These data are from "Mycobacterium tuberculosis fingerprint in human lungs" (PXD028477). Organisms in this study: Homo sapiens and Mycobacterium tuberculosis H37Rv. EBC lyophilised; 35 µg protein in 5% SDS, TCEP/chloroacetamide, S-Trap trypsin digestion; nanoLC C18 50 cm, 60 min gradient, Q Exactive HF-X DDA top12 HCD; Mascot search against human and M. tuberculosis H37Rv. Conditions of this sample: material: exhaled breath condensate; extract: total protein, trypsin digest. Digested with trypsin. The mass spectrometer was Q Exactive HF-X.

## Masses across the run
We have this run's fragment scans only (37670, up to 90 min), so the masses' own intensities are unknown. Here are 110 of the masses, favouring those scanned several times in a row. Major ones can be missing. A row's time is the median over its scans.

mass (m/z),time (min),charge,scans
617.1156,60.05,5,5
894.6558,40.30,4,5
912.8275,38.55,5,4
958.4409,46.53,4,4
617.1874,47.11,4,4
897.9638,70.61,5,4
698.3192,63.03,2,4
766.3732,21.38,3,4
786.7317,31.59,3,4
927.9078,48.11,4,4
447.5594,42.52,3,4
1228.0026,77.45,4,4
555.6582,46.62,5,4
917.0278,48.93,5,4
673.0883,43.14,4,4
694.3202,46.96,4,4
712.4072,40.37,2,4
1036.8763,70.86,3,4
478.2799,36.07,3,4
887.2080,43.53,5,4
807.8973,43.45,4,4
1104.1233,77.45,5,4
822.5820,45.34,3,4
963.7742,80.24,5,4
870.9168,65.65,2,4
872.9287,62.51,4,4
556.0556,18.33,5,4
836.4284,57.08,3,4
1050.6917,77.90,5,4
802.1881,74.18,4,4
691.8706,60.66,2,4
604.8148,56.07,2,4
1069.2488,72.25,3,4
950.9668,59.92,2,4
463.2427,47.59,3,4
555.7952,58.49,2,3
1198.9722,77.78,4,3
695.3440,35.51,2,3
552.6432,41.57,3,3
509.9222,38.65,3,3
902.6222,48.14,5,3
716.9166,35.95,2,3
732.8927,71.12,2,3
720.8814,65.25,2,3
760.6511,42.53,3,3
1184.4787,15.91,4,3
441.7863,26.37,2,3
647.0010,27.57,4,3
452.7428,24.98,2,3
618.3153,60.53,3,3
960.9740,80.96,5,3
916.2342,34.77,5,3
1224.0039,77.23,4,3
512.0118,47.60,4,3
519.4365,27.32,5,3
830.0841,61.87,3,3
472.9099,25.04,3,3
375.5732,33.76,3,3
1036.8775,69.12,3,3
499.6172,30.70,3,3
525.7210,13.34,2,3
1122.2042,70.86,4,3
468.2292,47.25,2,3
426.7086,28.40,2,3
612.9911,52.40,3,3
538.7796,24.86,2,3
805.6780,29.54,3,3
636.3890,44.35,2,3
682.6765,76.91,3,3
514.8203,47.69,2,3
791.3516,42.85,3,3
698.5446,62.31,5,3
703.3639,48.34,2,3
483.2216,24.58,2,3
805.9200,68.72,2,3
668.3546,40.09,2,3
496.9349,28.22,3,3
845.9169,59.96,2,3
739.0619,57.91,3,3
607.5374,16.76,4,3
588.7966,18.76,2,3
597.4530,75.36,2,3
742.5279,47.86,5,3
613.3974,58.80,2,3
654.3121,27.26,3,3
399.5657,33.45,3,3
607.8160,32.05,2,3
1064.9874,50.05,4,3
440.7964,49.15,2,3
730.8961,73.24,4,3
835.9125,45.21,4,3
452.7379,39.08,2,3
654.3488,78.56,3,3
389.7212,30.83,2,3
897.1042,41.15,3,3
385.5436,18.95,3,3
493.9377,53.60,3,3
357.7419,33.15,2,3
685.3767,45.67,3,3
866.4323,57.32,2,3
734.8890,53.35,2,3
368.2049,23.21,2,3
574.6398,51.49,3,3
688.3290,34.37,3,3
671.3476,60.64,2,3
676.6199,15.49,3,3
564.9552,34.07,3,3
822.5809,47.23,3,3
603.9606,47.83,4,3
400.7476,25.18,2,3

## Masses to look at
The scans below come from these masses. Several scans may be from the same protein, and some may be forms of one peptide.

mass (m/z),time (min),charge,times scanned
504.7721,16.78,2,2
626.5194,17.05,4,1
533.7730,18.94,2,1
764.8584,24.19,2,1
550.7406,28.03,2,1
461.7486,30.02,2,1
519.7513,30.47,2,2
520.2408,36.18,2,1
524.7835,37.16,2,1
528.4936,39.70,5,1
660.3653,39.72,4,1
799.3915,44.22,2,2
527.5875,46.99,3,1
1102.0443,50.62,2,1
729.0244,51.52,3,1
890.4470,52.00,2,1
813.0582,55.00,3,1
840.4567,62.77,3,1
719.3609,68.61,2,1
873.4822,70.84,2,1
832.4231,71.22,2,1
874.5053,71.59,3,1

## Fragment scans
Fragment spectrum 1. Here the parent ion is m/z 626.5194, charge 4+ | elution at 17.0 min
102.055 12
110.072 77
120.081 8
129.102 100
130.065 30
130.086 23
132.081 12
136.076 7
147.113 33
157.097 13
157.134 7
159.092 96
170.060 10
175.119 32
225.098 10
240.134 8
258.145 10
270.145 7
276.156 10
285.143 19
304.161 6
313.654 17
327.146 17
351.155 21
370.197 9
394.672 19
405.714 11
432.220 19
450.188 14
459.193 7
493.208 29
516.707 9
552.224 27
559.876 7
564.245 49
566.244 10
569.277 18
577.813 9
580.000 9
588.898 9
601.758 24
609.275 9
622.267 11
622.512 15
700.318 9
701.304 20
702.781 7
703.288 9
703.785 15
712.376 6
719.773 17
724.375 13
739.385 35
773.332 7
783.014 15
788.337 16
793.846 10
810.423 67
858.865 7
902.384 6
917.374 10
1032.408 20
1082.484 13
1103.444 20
Ranking: no confident match

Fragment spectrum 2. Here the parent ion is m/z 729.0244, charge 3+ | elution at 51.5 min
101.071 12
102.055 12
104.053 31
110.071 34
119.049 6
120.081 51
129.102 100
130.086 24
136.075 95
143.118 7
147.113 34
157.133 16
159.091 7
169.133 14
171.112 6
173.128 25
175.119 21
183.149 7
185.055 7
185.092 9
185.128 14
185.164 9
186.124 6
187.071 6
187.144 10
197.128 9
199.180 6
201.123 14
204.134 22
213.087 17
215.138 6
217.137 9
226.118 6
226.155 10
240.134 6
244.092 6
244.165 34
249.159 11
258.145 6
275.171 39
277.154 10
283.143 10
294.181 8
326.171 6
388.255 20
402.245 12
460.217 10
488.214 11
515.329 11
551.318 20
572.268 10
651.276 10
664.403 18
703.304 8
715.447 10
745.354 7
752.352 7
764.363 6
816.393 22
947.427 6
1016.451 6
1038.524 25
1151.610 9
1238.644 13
Ranking:
* IMKGEADAMSLD(-18.01)GGYLYIAGK, 0.85
Annotation: E immonium = 102.06, M immonium = 104.05, y1-H2O = 129.10, y1-NH3 = 130.09, Y immonium = 136.08, y1 = 147.11, y2-H2O = 186.12, y2 = 204.13, a2 = 217.14, y3-NH3 = 258.15, y3 = 275.17, y4 = 388.26, y5 = 551.32, y6 = 664.40, b7 = 745.35, b8 = 816.39, b9 = 947.43, b10-H2O = 1016.45, y10 = 1038.52, y11 = 1151.61, y12 = 1238.64

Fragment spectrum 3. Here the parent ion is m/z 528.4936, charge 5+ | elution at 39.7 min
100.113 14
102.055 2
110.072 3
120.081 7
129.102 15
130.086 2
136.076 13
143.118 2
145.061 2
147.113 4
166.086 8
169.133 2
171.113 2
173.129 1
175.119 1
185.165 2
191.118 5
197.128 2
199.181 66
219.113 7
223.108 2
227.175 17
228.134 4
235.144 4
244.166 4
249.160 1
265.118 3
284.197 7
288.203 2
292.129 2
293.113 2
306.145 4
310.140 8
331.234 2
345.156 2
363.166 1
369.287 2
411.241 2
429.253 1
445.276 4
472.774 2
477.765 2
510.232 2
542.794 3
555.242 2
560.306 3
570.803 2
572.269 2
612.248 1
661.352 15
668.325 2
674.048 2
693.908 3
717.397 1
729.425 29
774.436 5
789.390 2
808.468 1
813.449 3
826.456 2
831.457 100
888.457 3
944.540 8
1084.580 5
Ranking:
* GGLVYEAGLKPNNLKPVVAEFHGTK, 0.90
Annotation: E immonium = 102.06, H immonium = 110.07, F immonium = 120.08, y1-H2O = 129.10, y1-NH3 = 130.09, Y immonium = 136.08, y1 = 147.11, b3 = 228.13, y10++ = 542.79, y19+++ = 674.05, y7 = 789.39, b16++ = 826.46, b24+++ = 831.46, y8 = 888.46, y10 = 1084.58

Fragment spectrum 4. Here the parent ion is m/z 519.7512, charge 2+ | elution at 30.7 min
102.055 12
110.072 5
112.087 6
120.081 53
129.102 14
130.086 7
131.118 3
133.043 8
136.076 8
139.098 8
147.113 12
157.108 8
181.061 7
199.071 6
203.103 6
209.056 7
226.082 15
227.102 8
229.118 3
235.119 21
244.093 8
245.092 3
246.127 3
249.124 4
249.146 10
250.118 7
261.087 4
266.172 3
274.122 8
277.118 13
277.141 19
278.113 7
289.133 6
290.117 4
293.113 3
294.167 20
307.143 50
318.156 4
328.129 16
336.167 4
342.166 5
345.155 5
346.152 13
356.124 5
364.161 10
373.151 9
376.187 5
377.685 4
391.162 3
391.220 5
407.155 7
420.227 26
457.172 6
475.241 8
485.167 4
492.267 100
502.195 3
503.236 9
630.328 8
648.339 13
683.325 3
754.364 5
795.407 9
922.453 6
Ranking:
* ENFEVLC(+57.02)K, 0.98
Annotation: a1 = 102.06, F immonium = 120.08, y1-H2O = 129.10, y1-NH3 = 130.09, C(cam) immonium = 133.04, y1 = 147.11, b2-H2O = 226.08, b2 = 244.09, y2-H2O = 289.13, y2-NH3 = 290.12, y2 = 307.14, b3-H2O = 373.15, int(FEV) = 376.19, b3 = 391.16, y3 = 420.23, b4-H2O = 502.20, y5-H2O = 630.33, y5 = 648.34, y6 = 795.41

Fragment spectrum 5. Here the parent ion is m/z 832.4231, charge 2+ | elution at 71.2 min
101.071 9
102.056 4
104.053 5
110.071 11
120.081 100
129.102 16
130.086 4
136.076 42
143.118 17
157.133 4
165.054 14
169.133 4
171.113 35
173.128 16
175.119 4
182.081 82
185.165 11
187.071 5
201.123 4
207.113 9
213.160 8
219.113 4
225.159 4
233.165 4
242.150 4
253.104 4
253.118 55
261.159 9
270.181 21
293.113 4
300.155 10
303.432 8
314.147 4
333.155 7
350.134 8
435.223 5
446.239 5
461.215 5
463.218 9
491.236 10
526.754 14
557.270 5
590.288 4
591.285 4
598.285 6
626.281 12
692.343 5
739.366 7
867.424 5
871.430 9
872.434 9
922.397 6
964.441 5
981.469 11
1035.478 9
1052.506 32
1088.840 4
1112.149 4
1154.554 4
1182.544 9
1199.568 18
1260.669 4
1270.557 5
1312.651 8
Ranking:
* LGEYYLQNAFLVAY, 0.99
Annotation: Q immonium = 101.07, E immonium = 102.06, F immonium = 120.08, Y immonium = 136.08, a2 = 143.12, b2 = 171.11, y1 = 182.08, int(LV-CO) = 185.17, int(GE) = 187.07, int(LV) = 213.16, int(AF) = 219.11, int(FL-CO) = 233.17, int(LQ) = 242.15, y2 = 253.12, int(FL) = 261.16, int(EY) = 293.11, b3 = 300.16, int(QNA) = 314.15, int(NAF) = 333.16, int(GEY) = 350.13, a4 = 435.22, int(NAFL) = 446.24, int(QNAF) = 461.22, b4 = 463.22, a5 = 598.29, b5 = 626.28, b6 = 739.37, b7 = 867.42, b8-NH3 = 964.44, b8 = 981.47, b9-NH3 = 1035.48, b9 = 1052.51, b10-NH3 = 1182.54, b10 = 1199.57, b11 = 1312.65

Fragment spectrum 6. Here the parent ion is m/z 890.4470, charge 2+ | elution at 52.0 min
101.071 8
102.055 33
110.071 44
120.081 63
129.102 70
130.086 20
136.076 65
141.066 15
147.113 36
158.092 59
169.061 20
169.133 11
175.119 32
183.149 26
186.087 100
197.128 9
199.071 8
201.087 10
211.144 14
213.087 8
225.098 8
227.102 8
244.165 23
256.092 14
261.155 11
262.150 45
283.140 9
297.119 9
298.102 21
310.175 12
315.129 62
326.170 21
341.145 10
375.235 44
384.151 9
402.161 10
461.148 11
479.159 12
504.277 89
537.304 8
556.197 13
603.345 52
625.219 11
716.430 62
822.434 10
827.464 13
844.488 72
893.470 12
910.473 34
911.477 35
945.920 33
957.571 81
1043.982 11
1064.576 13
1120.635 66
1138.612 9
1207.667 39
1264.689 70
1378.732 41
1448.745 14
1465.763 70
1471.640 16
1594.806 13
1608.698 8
Ranking:
* NAESNGSYLQLVEISR, 0.99
Annotation: Q immonium = 101.07, E immonium = 102.06, Y immonium = 136.08, a2 = 158.09, b2-NH3 = 169.06, y1 = 175.12, b2 = 186.09, int(AE) = 201.09, y2 = 262.15, b3-H2O = 297.12, b3-NH3 = 298.10, b3 = 315.13, y3 = 375.24, b4-H2O = 384.15, b4 = 402.16, y4 = 504.28, b6-NH3 = 556.20, y5 = 603.35, y6 = 716.43, y7-NH3 = 827.46, y7 = 844.49, y8 = 957.57, y9 = 1120.64, y10 = 1207.67, y11 = 1264.69, y12 = 1378.73, y13-NH3 = 1448.75, y13 = 1465.76, y14 = 1594.81

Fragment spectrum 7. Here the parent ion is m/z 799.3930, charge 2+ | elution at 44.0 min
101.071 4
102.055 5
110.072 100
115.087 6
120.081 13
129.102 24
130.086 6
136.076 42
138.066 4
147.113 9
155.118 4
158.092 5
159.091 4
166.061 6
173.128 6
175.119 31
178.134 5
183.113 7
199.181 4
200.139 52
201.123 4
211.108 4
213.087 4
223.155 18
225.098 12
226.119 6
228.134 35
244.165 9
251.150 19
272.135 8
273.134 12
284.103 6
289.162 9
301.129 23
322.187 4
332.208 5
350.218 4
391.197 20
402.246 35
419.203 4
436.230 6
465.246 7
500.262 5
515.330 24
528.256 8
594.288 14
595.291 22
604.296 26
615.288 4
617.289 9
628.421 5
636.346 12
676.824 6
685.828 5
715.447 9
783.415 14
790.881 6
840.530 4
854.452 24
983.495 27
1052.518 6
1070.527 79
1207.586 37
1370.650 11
Ranking:
* NLYHSEAFSINFR, 0.99
Annotation: E immonium = 102.06, H immonium = 110.07, F immonium = 120.08, Y immonium = 136.08, y1-NH3 = 158.09, int(SI-CO) = 173.13, y1 = 175.12, int(SI-H2O) = 183.11, a2 = 200.14, int(SI) = 201.12, b2-NH3 = 211.11, int(HS) = 225.10, b2 = 228.13, int(YH-CO) = 273.13, int(YH) = 301.13, y2 = 322.19, b3 = 391.20, y3-NH3 = 419.20, y3 = 436.23, a4 = 500.26, b4 = 528.26, y10-H2O++ = 595.29, y10++ = 604.30, b5 = 615.29, y5 = 636.35, y11-H2O++ = 676.82, y11++ = 685.83, y6 = 783.42, p-NH3++ = 790.88, y7 = 854.45, y8 = 983.50, y9-H2O = 1052.52, y9 = 1070.53, y10 = 1207.59, y11 = 1370.65

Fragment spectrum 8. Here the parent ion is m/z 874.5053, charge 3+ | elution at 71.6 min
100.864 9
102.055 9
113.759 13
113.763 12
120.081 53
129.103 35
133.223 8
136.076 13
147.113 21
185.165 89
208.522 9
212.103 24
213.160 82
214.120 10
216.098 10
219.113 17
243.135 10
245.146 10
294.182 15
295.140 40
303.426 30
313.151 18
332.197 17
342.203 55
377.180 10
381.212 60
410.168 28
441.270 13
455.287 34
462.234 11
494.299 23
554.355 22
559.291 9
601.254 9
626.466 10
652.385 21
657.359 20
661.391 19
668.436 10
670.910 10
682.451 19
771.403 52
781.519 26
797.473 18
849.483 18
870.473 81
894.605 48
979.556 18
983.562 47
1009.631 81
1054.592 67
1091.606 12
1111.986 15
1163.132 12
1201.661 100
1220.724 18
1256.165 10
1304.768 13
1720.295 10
Ranking:
* IVELVKVLDPNTVFALVNYISFK, 0.99
Annotation: E immonium = 102.06, F immonium = 120.08, y1-H2O = 129.10, Y immonium = 136.08, y1 = 147.11, a2 = 185.17, int(PN) = 212.10, b2 = 213.16, int(VN) = 214.12, int(NT) = 216.10, int(FA) = 219.11, int(EL) = 243.14, y2 = 294.18, int(PNT-H2O) = 295.14, int(PNT) = 313.15, int(FAL) = 332.20, b3 = 342.20, int(VNY) = 377.18, y3 = 381.21, int(VELV) = 441.27, b4 = 455.29, int(NTVF) = 462.23, y4 = 494.30, b5 = 554.36, int(PNTVF) = 559.29, b12-H2O++ = 652.39, y5 = 657.36, b12++ = 661.39, b6 = 682.45, y6 = 771.40, b7 = 781.52, y7 = 870.47, b8 = 894.61, y8 = 983.56, b9 = 1009.63, y9 = 1054.59, y10 = 1201.66, b11 = 1220.72

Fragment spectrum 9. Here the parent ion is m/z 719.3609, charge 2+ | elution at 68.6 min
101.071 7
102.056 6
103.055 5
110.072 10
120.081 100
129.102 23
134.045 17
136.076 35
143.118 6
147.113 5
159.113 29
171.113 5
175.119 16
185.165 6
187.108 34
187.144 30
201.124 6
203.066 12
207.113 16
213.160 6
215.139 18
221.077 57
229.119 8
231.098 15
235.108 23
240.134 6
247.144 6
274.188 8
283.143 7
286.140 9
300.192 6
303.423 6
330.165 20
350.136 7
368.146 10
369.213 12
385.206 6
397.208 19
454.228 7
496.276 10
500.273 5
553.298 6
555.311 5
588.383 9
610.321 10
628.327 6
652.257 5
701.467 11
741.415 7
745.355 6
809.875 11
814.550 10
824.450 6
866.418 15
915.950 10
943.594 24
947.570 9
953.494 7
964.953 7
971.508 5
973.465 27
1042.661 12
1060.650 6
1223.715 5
Ranking:
* SVLGDVGITEVFSD, 0.99
Annotation: E immonium = 102.06, F immonium = 120.08, y1 = 134.05, a2 = 159.11, b2 = 187.11, y2-H2O = 203.07, y2 = 221.08, int(LGD) = 286.14, b3 = 300.19, int(TEV) = 330.17, y3-H2O = 350.14, y3 = 368.15, int(VLGD) = 385.21, b5-H2O = 454.23, b6-H2O = 553.30, b7-H2O = 610.32, b7 = 628.33, b8 = 741.42, b9-H2O = 824.45, b10-H2O = 953.49, b10 = 971.51

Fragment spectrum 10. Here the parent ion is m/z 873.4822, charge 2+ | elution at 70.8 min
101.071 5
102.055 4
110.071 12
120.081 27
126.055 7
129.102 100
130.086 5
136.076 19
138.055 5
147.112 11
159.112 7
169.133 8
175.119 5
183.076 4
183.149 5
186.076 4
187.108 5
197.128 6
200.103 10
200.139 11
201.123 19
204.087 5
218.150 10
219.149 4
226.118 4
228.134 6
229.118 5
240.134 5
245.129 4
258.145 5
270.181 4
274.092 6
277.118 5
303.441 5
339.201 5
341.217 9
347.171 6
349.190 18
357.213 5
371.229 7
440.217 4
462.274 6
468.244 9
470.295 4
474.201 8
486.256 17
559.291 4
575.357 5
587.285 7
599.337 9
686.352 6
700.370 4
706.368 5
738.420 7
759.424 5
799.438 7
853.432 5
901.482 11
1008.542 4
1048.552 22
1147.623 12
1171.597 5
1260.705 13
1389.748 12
Ranking:
* DLKELVFYYLIMAK, 0.99
Annotation: E immonium = 102.06, F immonium = 120.08, y1-H2O = 129.10, y1-NH3 = 130.09, Y immonium = 136.08, y1 = 147.11, y2-H2O = 200.14, a2 = 201.12, y2 = 218.15, b2 = 229.12, int(KE-H2O) = 240.13, int(KE) = 258.15, b3-H2O = 339.20, y3 = 349.19, b3 = 357.21, int(LKE) = 371.23, int(YYL) = 440.22, y4 = 462.27, b4-H2O = 468.24, int(KELV) = 470.30, int(FYY) = 474.20, b4 = 486.26, y5 = 575.36, int(FYYL) = 587.29, b5 = 599.34, y6 = 738.42, y12++ = 759.42, y7 = 901.48, b8 = 1008.54, y8 = 1048.55, y9 = 1147.62, b9 = 1171.60, y10 = 1260.71, y11 = 1389.75

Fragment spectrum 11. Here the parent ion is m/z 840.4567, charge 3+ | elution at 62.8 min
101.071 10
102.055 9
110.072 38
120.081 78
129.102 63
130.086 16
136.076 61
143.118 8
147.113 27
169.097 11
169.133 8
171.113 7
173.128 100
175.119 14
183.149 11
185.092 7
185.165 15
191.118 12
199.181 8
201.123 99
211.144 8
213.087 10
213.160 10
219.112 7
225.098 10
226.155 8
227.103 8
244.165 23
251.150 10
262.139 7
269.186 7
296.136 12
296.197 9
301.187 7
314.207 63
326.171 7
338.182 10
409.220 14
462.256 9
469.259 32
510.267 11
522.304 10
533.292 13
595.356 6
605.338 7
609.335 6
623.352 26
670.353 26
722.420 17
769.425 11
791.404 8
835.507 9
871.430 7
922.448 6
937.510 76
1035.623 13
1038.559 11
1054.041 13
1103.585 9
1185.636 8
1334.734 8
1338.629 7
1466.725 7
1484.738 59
Ranking:
* SLLVTLASHLPSDFTPAVHASLDK, 0.99
Annotation: H immonium = 110.07, F immonium = 120.08, y1-H2O = 129.10, y1-NH3 = 130.09, int(AV-CO) = 143.12, y1 = 147.11, int(PA) = 169.10, int(AV) = 171.11, a2 = 173.13, int(LP-CO) = 183.15, int(PS) = 185.09, int(LV-CO) = 185.17, b2 = 201.12, int(LP) = 211.14, int(LV) = 213.16, int(SH) = 225.10, int(HL) = 251.15, y2 = 262.14, int(ASH) = 296.14, b3-H2O = 296.20, b3 = 314.21, int(SHL) = 338.18, int(LASH) = 409.22, y4 = 462.26, y9++ = 469.26, y5 = 533.29, y6 = 670.35, y7 = 769.43, y9 = 937.51, b10 = 1035.62, y10 = 1038.56, y20++ = 1054.04, y21++ = 1103.59, y11 = 1185.64, b13 = 1334.73, y14-H2O = 1466.73, y14 = 1484.74

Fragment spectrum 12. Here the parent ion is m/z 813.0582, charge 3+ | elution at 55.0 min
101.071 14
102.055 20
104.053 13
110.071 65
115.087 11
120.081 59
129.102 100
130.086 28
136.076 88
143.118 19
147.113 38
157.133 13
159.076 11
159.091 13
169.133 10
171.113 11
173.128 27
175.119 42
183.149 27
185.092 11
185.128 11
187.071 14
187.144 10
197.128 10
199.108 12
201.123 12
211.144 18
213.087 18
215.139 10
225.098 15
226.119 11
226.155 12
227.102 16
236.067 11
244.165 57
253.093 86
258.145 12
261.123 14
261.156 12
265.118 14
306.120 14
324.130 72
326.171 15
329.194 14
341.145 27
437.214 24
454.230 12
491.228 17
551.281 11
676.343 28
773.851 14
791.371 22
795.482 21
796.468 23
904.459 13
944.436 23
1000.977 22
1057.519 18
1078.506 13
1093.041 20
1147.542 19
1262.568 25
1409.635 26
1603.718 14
Ranking:
* DHAILGNIGHFDNEIDMAGLER, 0.99
Annotation: E immonium = 102.06, M immonium = 104.05, H immonium = 110.07, F immonium = 120.08, int(LG-CO) = 143.12, int(AI-CO) = 157.13, int(LG) = 171.11, y1 = 175.12, int(AI) = 185.13, a2 = 225.10, b2 = 253.09, b3-H2O = 306.12, b3 = 324.13, b4 = 437.21, y6 = 676.34, y13++ = 773.85, y7 = 791.37, y8 = 904.46, y17++ = 944.44, y18++ = 1000.98, y19++ = 1057.52, y20++ = 1093.04, y10 = 1147.54, y11 = 1262.57, y12 = 1409.64, y14 = 1603.72

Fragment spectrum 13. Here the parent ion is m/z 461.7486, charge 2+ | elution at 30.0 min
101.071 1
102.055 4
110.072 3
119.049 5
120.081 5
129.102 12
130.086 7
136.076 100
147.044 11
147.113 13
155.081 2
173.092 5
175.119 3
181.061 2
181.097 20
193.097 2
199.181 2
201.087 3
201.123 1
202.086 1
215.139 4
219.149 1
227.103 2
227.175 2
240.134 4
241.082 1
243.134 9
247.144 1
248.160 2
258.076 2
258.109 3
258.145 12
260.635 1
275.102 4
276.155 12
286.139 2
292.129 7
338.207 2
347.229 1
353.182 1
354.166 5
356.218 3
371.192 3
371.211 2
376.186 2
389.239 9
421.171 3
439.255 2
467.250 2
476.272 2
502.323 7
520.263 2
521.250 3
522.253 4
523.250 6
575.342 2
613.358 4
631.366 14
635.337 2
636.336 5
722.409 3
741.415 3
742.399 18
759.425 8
Ranking:
* YQELLEK, 0.99
Annotation: Q immonium = 101.07, E immonium = 102.06, y1-H2O = 129.10, y1-NH3 = 130.09, Y immonium = 136.08, y1 = 147.11, int(LL-CO) = 199.18, int(EL-CO) = 215.14, int(LL) = 227.18, int(EL) = 243.13, int(QE) = 258.11, y2-H2O = 258.15, b2-NH3 = 275.10, y2 = 276.16, b2 = 292.13, int(ELL-H2O) = 338.21, int(QEL-H2O) = 353.18, int(ELL) = 356.22, int(QEL) = 371.19, y6-H2O++ = 371.21, y3 = 389.24, b3 = 421.17, y4 = 502.32, y5-H2O = 613.36, y5 = 631.37, y6-H2O = 741.42, y6-NH3 = 742.40, y6 = 759.43

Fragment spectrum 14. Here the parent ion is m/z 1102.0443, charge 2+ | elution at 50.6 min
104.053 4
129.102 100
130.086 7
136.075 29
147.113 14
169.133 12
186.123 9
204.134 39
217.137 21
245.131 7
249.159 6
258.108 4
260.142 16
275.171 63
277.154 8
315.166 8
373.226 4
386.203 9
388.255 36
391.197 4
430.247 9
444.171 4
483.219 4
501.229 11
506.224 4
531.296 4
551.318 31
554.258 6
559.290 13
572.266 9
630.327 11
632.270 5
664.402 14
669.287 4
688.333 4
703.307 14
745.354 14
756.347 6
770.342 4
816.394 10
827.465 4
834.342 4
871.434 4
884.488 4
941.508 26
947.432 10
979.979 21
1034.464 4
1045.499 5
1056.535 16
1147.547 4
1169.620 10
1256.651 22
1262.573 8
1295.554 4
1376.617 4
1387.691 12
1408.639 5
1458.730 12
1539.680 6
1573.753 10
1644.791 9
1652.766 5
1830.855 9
Compared with scan 2, the neutral mass is about 18.02 Da heavier. Shared peaks include that scan's b8, b9, y1, y2, y3, y4, y5 and y6. Shifted by that mass: scan 2's y10 to 1056.54, y11 to 1169.62, y12 to 1256.65.
Ranking:
* IMKGEADAMSLDGGYLYIAGK, 0.99
Annotation: M immonium = 104.05, y1-H2O = 129.10, y1-NH3 = 130.09, Y immonium = 136.08, y1 = 147.11, y2-H2O = 186.12, y2 = 204.13, a2 = 217.14, b2 = 245.13, int(YL-CO) = 249.16, int(GEA) = 258.11, int(MK) = 260.14, y3 = 275.17, int(YL) = 277.15, int(KGE) = 315.17, b3 = 373.23, int(KGEA) = 386.20, y4 = 388.26, int(GGYL) = 391.20, b4 = 430.25, a5 = 531.30, y5 = 551.32, b5 = 559.29, b6 = 630.33, y6 = 664.40, b7 = 745.35, b15++ = 770.34, b8 = 816.39, y7 = 827.47, y8 = 884.49, y9 = 941.51, b9 = 947.43, y19++ = 979.98, b10 = 1034.46, y20++ = 1045.50, y10 = 1056.54, b11 = 1147.55, y11 = 1169.62, y12 = 1256.65, b12 = 1262.57, b14 = 1376.62, y13 = 1387.69, y14 = 1458.73, b15 = 1539.68, y15 = 1573.75, y16 = 1644.79, b16 = 1652.77, y18 = 1830.86

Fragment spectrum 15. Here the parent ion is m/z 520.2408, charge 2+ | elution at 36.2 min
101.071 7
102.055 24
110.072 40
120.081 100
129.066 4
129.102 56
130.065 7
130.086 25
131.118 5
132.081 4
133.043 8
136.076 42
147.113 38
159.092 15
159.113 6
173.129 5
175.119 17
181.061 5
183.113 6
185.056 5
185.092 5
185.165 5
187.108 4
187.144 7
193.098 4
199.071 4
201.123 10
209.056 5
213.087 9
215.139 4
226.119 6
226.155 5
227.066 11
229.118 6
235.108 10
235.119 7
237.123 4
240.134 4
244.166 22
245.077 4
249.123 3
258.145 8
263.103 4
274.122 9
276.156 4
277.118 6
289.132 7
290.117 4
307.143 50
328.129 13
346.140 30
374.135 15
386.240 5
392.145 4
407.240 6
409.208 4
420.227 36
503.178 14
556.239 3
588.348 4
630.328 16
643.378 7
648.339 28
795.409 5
Against scan 4, the neutral mass is about 0.98 Da heavier. The peaks in common include scan 4's y1, y2, y3, y5 and y6. Shifted by that mass: that scan's b2 to 245.08, b3 to 392.15.
Ranking:
* EN(+0.98)FEVLC(+57.02)K, 0.98
Annotation: a1 = 102.06, F immonium = 120.08, y1-H2O = 129.10, y1-NH3 = 130.09, C(cam) immonium = 133.04, y1 = 147.11, int(EV-CO) = 201.12, b2-H2O = 227.07, int(EV) = 229.12, int(N(+0.98)F-CO) = 235.11, b2 = 245.08, int(FE-CO) = 249.12, int(N(+0.98)F) = 263.10, int(LC(+57.02)) = 274.12, int(FE) = 277.12, y2-H2O = 289.13, y2-NH3 = 290.12, y2 = 307.14, b3-H2O = 374.14, b3 = 392.15, y3 = 420.23, b4-H2O = 503.18, y5-H2O = 630.33, y5 = 648.34, y6 = 795.41

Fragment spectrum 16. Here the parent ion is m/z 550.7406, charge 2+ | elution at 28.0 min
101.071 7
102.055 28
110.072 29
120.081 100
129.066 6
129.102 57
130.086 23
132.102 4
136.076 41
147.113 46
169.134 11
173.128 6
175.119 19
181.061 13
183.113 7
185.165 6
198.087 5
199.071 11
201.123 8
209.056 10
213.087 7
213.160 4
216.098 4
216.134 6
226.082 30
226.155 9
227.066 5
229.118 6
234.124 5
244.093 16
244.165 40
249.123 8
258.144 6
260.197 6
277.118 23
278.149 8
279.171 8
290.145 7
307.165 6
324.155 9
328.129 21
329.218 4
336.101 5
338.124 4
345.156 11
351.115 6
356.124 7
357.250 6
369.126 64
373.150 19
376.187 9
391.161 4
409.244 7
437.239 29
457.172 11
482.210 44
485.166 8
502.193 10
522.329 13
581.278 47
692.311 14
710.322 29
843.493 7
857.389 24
Ranking: no reliable match

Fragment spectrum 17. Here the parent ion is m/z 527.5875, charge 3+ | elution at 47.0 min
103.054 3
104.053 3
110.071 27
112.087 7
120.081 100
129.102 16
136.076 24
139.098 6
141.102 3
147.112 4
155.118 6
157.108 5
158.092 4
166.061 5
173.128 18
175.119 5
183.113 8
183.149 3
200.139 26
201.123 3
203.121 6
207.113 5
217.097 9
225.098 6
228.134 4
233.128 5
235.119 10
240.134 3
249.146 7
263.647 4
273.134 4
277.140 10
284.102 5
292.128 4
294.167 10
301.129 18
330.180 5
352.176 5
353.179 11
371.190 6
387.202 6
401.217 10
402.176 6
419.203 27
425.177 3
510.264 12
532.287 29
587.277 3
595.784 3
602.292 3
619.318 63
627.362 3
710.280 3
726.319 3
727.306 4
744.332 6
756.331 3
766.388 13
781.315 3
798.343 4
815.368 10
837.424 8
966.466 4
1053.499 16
Compared with scan 7, this peptide measures about 17.03 Da lighter. Recurring here: scan 7's b2 and y1. Moved by the same mass: that scan's y3 to 419.20, y5 to 619.32, y6 to 766.39, y7 to 837.42, y8 to 966.47.
Ranking:
* NLYHSEAFSIN(-17.03)FR, 0.75
Annotation: H immonium = 110.07, R-NH3 immonium = 112.09, F immonium = 120.08, Y immonium = 136.08, y1-H2O = 157.11, y1-NH3 = 158.09, int(SI-CO) = 173.13, y1 = 175.12, int(SI-H2O) = 183.11, a2 = 200.14, int(SI) = 201.12, int(HS) = 225.10, b2 = 228.13, int(YH-CO) = 273.13, int(YH) = 301.13, y3-NH3 = 402.18, y3 = 419.20, int(HSEA) = 425.18, y4 = 532.29, y10++ = 595.78, y5-NH3 = 602.29, y5 = 619.32, b6-H2O = 726.32, b6-NH3 = 727.31, b6 = 744.33, y6 = 766.39, b7-NH3 = 798.34, b7 = 815.37, y7 = 837.42, y8 = 966.47, y9 = 1053.50

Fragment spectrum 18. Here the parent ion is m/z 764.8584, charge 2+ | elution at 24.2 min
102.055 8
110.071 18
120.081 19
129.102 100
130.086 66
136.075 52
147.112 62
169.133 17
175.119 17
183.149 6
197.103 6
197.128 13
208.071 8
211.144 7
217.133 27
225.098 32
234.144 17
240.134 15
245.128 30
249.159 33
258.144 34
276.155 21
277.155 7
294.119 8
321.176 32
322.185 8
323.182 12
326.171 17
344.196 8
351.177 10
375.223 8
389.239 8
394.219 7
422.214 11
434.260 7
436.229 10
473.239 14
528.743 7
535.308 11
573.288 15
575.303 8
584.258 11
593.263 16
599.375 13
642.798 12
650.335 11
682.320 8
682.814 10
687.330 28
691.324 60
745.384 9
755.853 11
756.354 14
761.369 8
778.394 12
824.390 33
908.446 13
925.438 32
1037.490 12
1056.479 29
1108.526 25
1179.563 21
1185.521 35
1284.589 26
Ranking:
* FPVEMTHNHNFR, 0.99
Annotation: E immonium = 102.06, H immonium = 110.07, F immonium = 120.08, y1 = 175.12, a2 = 217.13, b2 = 245.13, y2 = 322.19, int(PVE) = 326.17, b3 = 344.20, y3 = 436.23, b4 = 473.24, y8++ = 528.74, y4 = 573.29, y9-H2O++ = 584.26, y9++ = 593.26, y10++ = 642.80, y11-H2O++ = 682.32, y11-NH3++ = 682.81, y5 = 687.33, y11++ = 691.32, p-H2O++ = 755.85, p-H2O++ iso1 = 756.35, y6 = 824.39, y7 = 925.44, y8 = 1056.48, y9 = 1185.52, y10 = 1284.59
Looks chimeric with: VGGHAAEYGAEALER, 2+, precursor 765.37. Ions: b4 = 351.18, b5 = 422.21, y7 = 745.38, y8 = 908.45, y9 = 1037.49, y10 = 1108.53, y11 = 1179.56

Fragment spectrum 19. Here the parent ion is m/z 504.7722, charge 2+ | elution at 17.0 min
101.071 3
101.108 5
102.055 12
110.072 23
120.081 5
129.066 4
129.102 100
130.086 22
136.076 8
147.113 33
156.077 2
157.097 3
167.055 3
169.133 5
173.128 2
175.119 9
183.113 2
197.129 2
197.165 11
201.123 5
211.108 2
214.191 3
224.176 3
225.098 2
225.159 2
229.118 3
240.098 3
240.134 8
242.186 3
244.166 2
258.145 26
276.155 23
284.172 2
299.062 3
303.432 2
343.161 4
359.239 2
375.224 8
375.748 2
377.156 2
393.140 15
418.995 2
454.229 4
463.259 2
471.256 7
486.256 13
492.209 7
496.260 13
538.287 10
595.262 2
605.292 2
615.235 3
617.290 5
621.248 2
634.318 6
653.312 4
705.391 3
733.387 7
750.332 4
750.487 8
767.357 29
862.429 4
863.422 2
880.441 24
Ranking:
* KINDYVEK, 0.99
Annotation: a1 = 101.11, E immonium = 102.06, y1-H2O = 129.10, y1-NH3 = 130.09, Y immonium = 136.08, y1 = 147.11, int(VE-CO) = 201.12, int(VE-H2O) = 211.11, a2 = 214.19, b2-H2O = 224.18, b2-NH3 = 225.16, int(VE) = 229.12, b2 = 242.19, y2-H2O = 258.15, y2 = 276.16, int(IND) = 343.16, y3 = 375.22, int(NDY) = 393.14, b4-NH3 = 454.23, b4 = 471.26, int(NDYV) = 492.21, p-NH3++ = 496.26, y4 = 538.29, b5-NH3 = 617.29, b5 = 634.32, y5 = 653.31, a6 = 705.39, b6 = 733.39, y6-NH3 = 750.33, y6 = 767.36, b7 = 862.43, y7-NH3 = 863.42, y7 = 880.44

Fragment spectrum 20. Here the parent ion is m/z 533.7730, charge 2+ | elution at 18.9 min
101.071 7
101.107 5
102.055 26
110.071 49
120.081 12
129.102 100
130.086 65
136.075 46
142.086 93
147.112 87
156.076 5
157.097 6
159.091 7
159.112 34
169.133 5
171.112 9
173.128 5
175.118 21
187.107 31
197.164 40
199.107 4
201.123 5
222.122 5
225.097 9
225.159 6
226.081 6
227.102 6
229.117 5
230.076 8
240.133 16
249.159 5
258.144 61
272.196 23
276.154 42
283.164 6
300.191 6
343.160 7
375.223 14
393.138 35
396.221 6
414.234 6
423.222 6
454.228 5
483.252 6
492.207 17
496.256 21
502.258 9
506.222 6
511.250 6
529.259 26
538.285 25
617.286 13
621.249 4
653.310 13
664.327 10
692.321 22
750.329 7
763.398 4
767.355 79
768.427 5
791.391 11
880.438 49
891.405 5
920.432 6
Relative to scan 19, this peptide measures about 58.00 Da heavier. Recurring here: that scan's y1, y2, y3, y4, y5, y6 and y7. Shifted by that mass: scan 19's b2 to 300.19, b4 to 529.26, b5 to 692.32, b6 to 791.39, b7 to 920.43.
Ranking:
* K(+58.01)INDYVEK, 0.75
Annotation: K immonium = 101.11, E immonium = 102.06, y1-H2O = 129.10, y1-NH3 = 130.09, Y immonium = 136.08, y1 = 147.11, a1 = 159.11, int(VE-CO) = 201.12, int(VE) = 229.12, int(ND) = 230.08, y2-H2O = 258.14, a2 = 272.20, y2 = 276.15, b2-NH3 = 283.16, b2 = 300.19, int(IND) = 343.16, y3 = 375.22, int(NDY) = 393.14, b3-H2O = 396.22, b3 = 414.23, int(NDYV) = 492.21, int(INDY) = 506.22, b4-H2O = 511.25, b4 = 529.26, y4 = 538.29, y5 = 653.31, a5 = 664.33, b5 = 692.32, y6-NH3 = 750.33, a6 = 763.40, y6 = 767.36, b6 = 791.39, y7 = 880.44, b7 = 920.43

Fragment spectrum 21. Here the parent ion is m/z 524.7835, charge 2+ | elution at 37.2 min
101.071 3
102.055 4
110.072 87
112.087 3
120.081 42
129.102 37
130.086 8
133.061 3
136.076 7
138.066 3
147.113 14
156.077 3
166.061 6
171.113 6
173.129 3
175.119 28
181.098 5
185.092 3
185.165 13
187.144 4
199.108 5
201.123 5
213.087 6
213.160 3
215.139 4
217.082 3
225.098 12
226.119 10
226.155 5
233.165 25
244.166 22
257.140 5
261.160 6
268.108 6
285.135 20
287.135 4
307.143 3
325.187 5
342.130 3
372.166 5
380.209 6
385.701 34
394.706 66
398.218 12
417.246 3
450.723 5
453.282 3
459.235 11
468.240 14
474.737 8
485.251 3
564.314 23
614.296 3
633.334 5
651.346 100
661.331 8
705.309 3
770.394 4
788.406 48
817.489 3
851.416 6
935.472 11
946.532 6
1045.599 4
Ranking:
* IFHSFIER, 0.99
Annotation: E immonium = 102.06, H immonium = 110.07, R-NH3 immonium = 112.09, F immonium = 120.08, y1 = 175.12, int(HS) = 225.10, a2 = 233.17, int(FH-CO) = 257.14, b2 = 261.16, int(FH) = 285.14, y2-NH3 = 287.14, int(FHS) = 372.17, b3-H2O = 380.21, y6-H2O++ = 385.70, y6++ = 394.71, b3 = 398.22, y3 = 417.25, y7-H2O++ = 459.24, y7++ = 468.24, b4 = 485.25, y4 = 564.31, y5-H2O = 633.33, y5 = 651.35, y6-H2O = 770.39, y6 = 788.41, y7 = 935.47

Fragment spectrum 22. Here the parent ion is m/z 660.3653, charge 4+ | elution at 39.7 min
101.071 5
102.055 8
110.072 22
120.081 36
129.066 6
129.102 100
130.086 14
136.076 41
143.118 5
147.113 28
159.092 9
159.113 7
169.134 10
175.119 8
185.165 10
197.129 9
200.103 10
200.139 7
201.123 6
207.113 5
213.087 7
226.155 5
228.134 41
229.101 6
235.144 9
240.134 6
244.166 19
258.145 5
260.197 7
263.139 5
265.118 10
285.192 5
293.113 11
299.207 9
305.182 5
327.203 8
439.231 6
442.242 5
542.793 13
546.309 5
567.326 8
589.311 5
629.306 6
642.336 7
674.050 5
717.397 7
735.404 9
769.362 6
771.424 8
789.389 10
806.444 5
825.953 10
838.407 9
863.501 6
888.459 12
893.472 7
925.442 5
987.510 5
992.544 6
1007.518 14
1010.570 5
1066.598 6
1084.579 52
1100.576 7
Same neutral mass as scan 3, at another charge and at about the same time. Recurring here: that scan's b3, y1, y7, y8, y10, y10++ and y19+++.
Ranking:
* GGLVYEAGLKPNNLKPVVAEFHGTK, 0.99
Annotation: int(AG-CO) = 101.07, E immonium = 102.06, H immonium = 110.07, F immonium = 120.08, int(AG) = 129.07, y1-H2O = 129.10, y1-NH3 = 130.09, Y immonium = 136.08, y1 = 147.11, int(PV-CO) = 169.13, int(PV) = 197.13, a3 = 200.14, int(KP) = 226.16, b3 = 228.13, int(VY-CO) = 235.14, int(VY) = 263.14, int(YE-CO) = 265.12, int(YE) = 293.11, a4 = 299.21, y3 = 305.18, b4 = 327.20, int(PNNL) = 439.23, y4 = 442.24, y10++ = 542.79, int(PNNLK) = 567.33, y5 = 589.31, y19+++ = 674.05, y21+++ = 771.42, y7 = 789.39, y15++ = 825.95, y8 = 888.46, y19++ = 1010.57, y10 = 1084.58

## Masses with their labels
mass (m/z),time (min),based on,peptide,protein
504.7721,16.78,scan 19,KINDYVEK,-
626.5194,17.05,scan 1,unknown,-
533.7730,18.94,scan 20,K(+58.01)INDYVEK (uncertain),-
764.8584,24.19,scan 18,FPVEMTHNHNFR,SERPIND1
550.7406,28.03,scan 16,unknown,-
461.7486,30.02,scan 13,YQELLEK,-
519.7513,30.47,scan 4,ENFEVLC(+57.02)K,-
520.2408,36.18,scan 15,EN(+0.98)FEVLC(+57.02)K,-
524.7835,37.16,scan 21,IFHSFIER,-
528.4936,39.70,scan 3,GGLVYEAGLKPNNLKPVVAEFHGTK,-
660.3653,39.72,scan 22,GGLVYEAGLKPNNLKPVVAEFHGTK,-
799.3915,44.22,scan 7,NLYHSEAFSINFR,-
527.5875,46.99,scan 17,NLYHSEAFSIN(-17.03)FR (uncertain),-
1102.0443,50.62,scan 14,IMKGEADAMSLDGGYLYIAGK,-
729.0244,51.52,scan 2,IMKGEADAMSLD(-18.01)GGYLYIAGK,-
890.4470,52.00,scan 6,NAESNGSYLQLVEISR,-
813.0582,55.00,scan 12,DHAILGNIGHFDNEIDMAGLER,ahcY
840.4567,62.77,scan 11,SLLVTLASHLPSDFTPAVHASLDK,-
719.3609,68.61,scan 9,SVLGDVGITEVFSD,-
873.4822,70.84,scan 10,DLKELVFYYLIMAK,-
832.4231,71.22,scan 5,LGEYYLQNAFLVAY,-
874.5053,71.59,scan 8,IVELVKVLDPNTVFALVNYISFK,-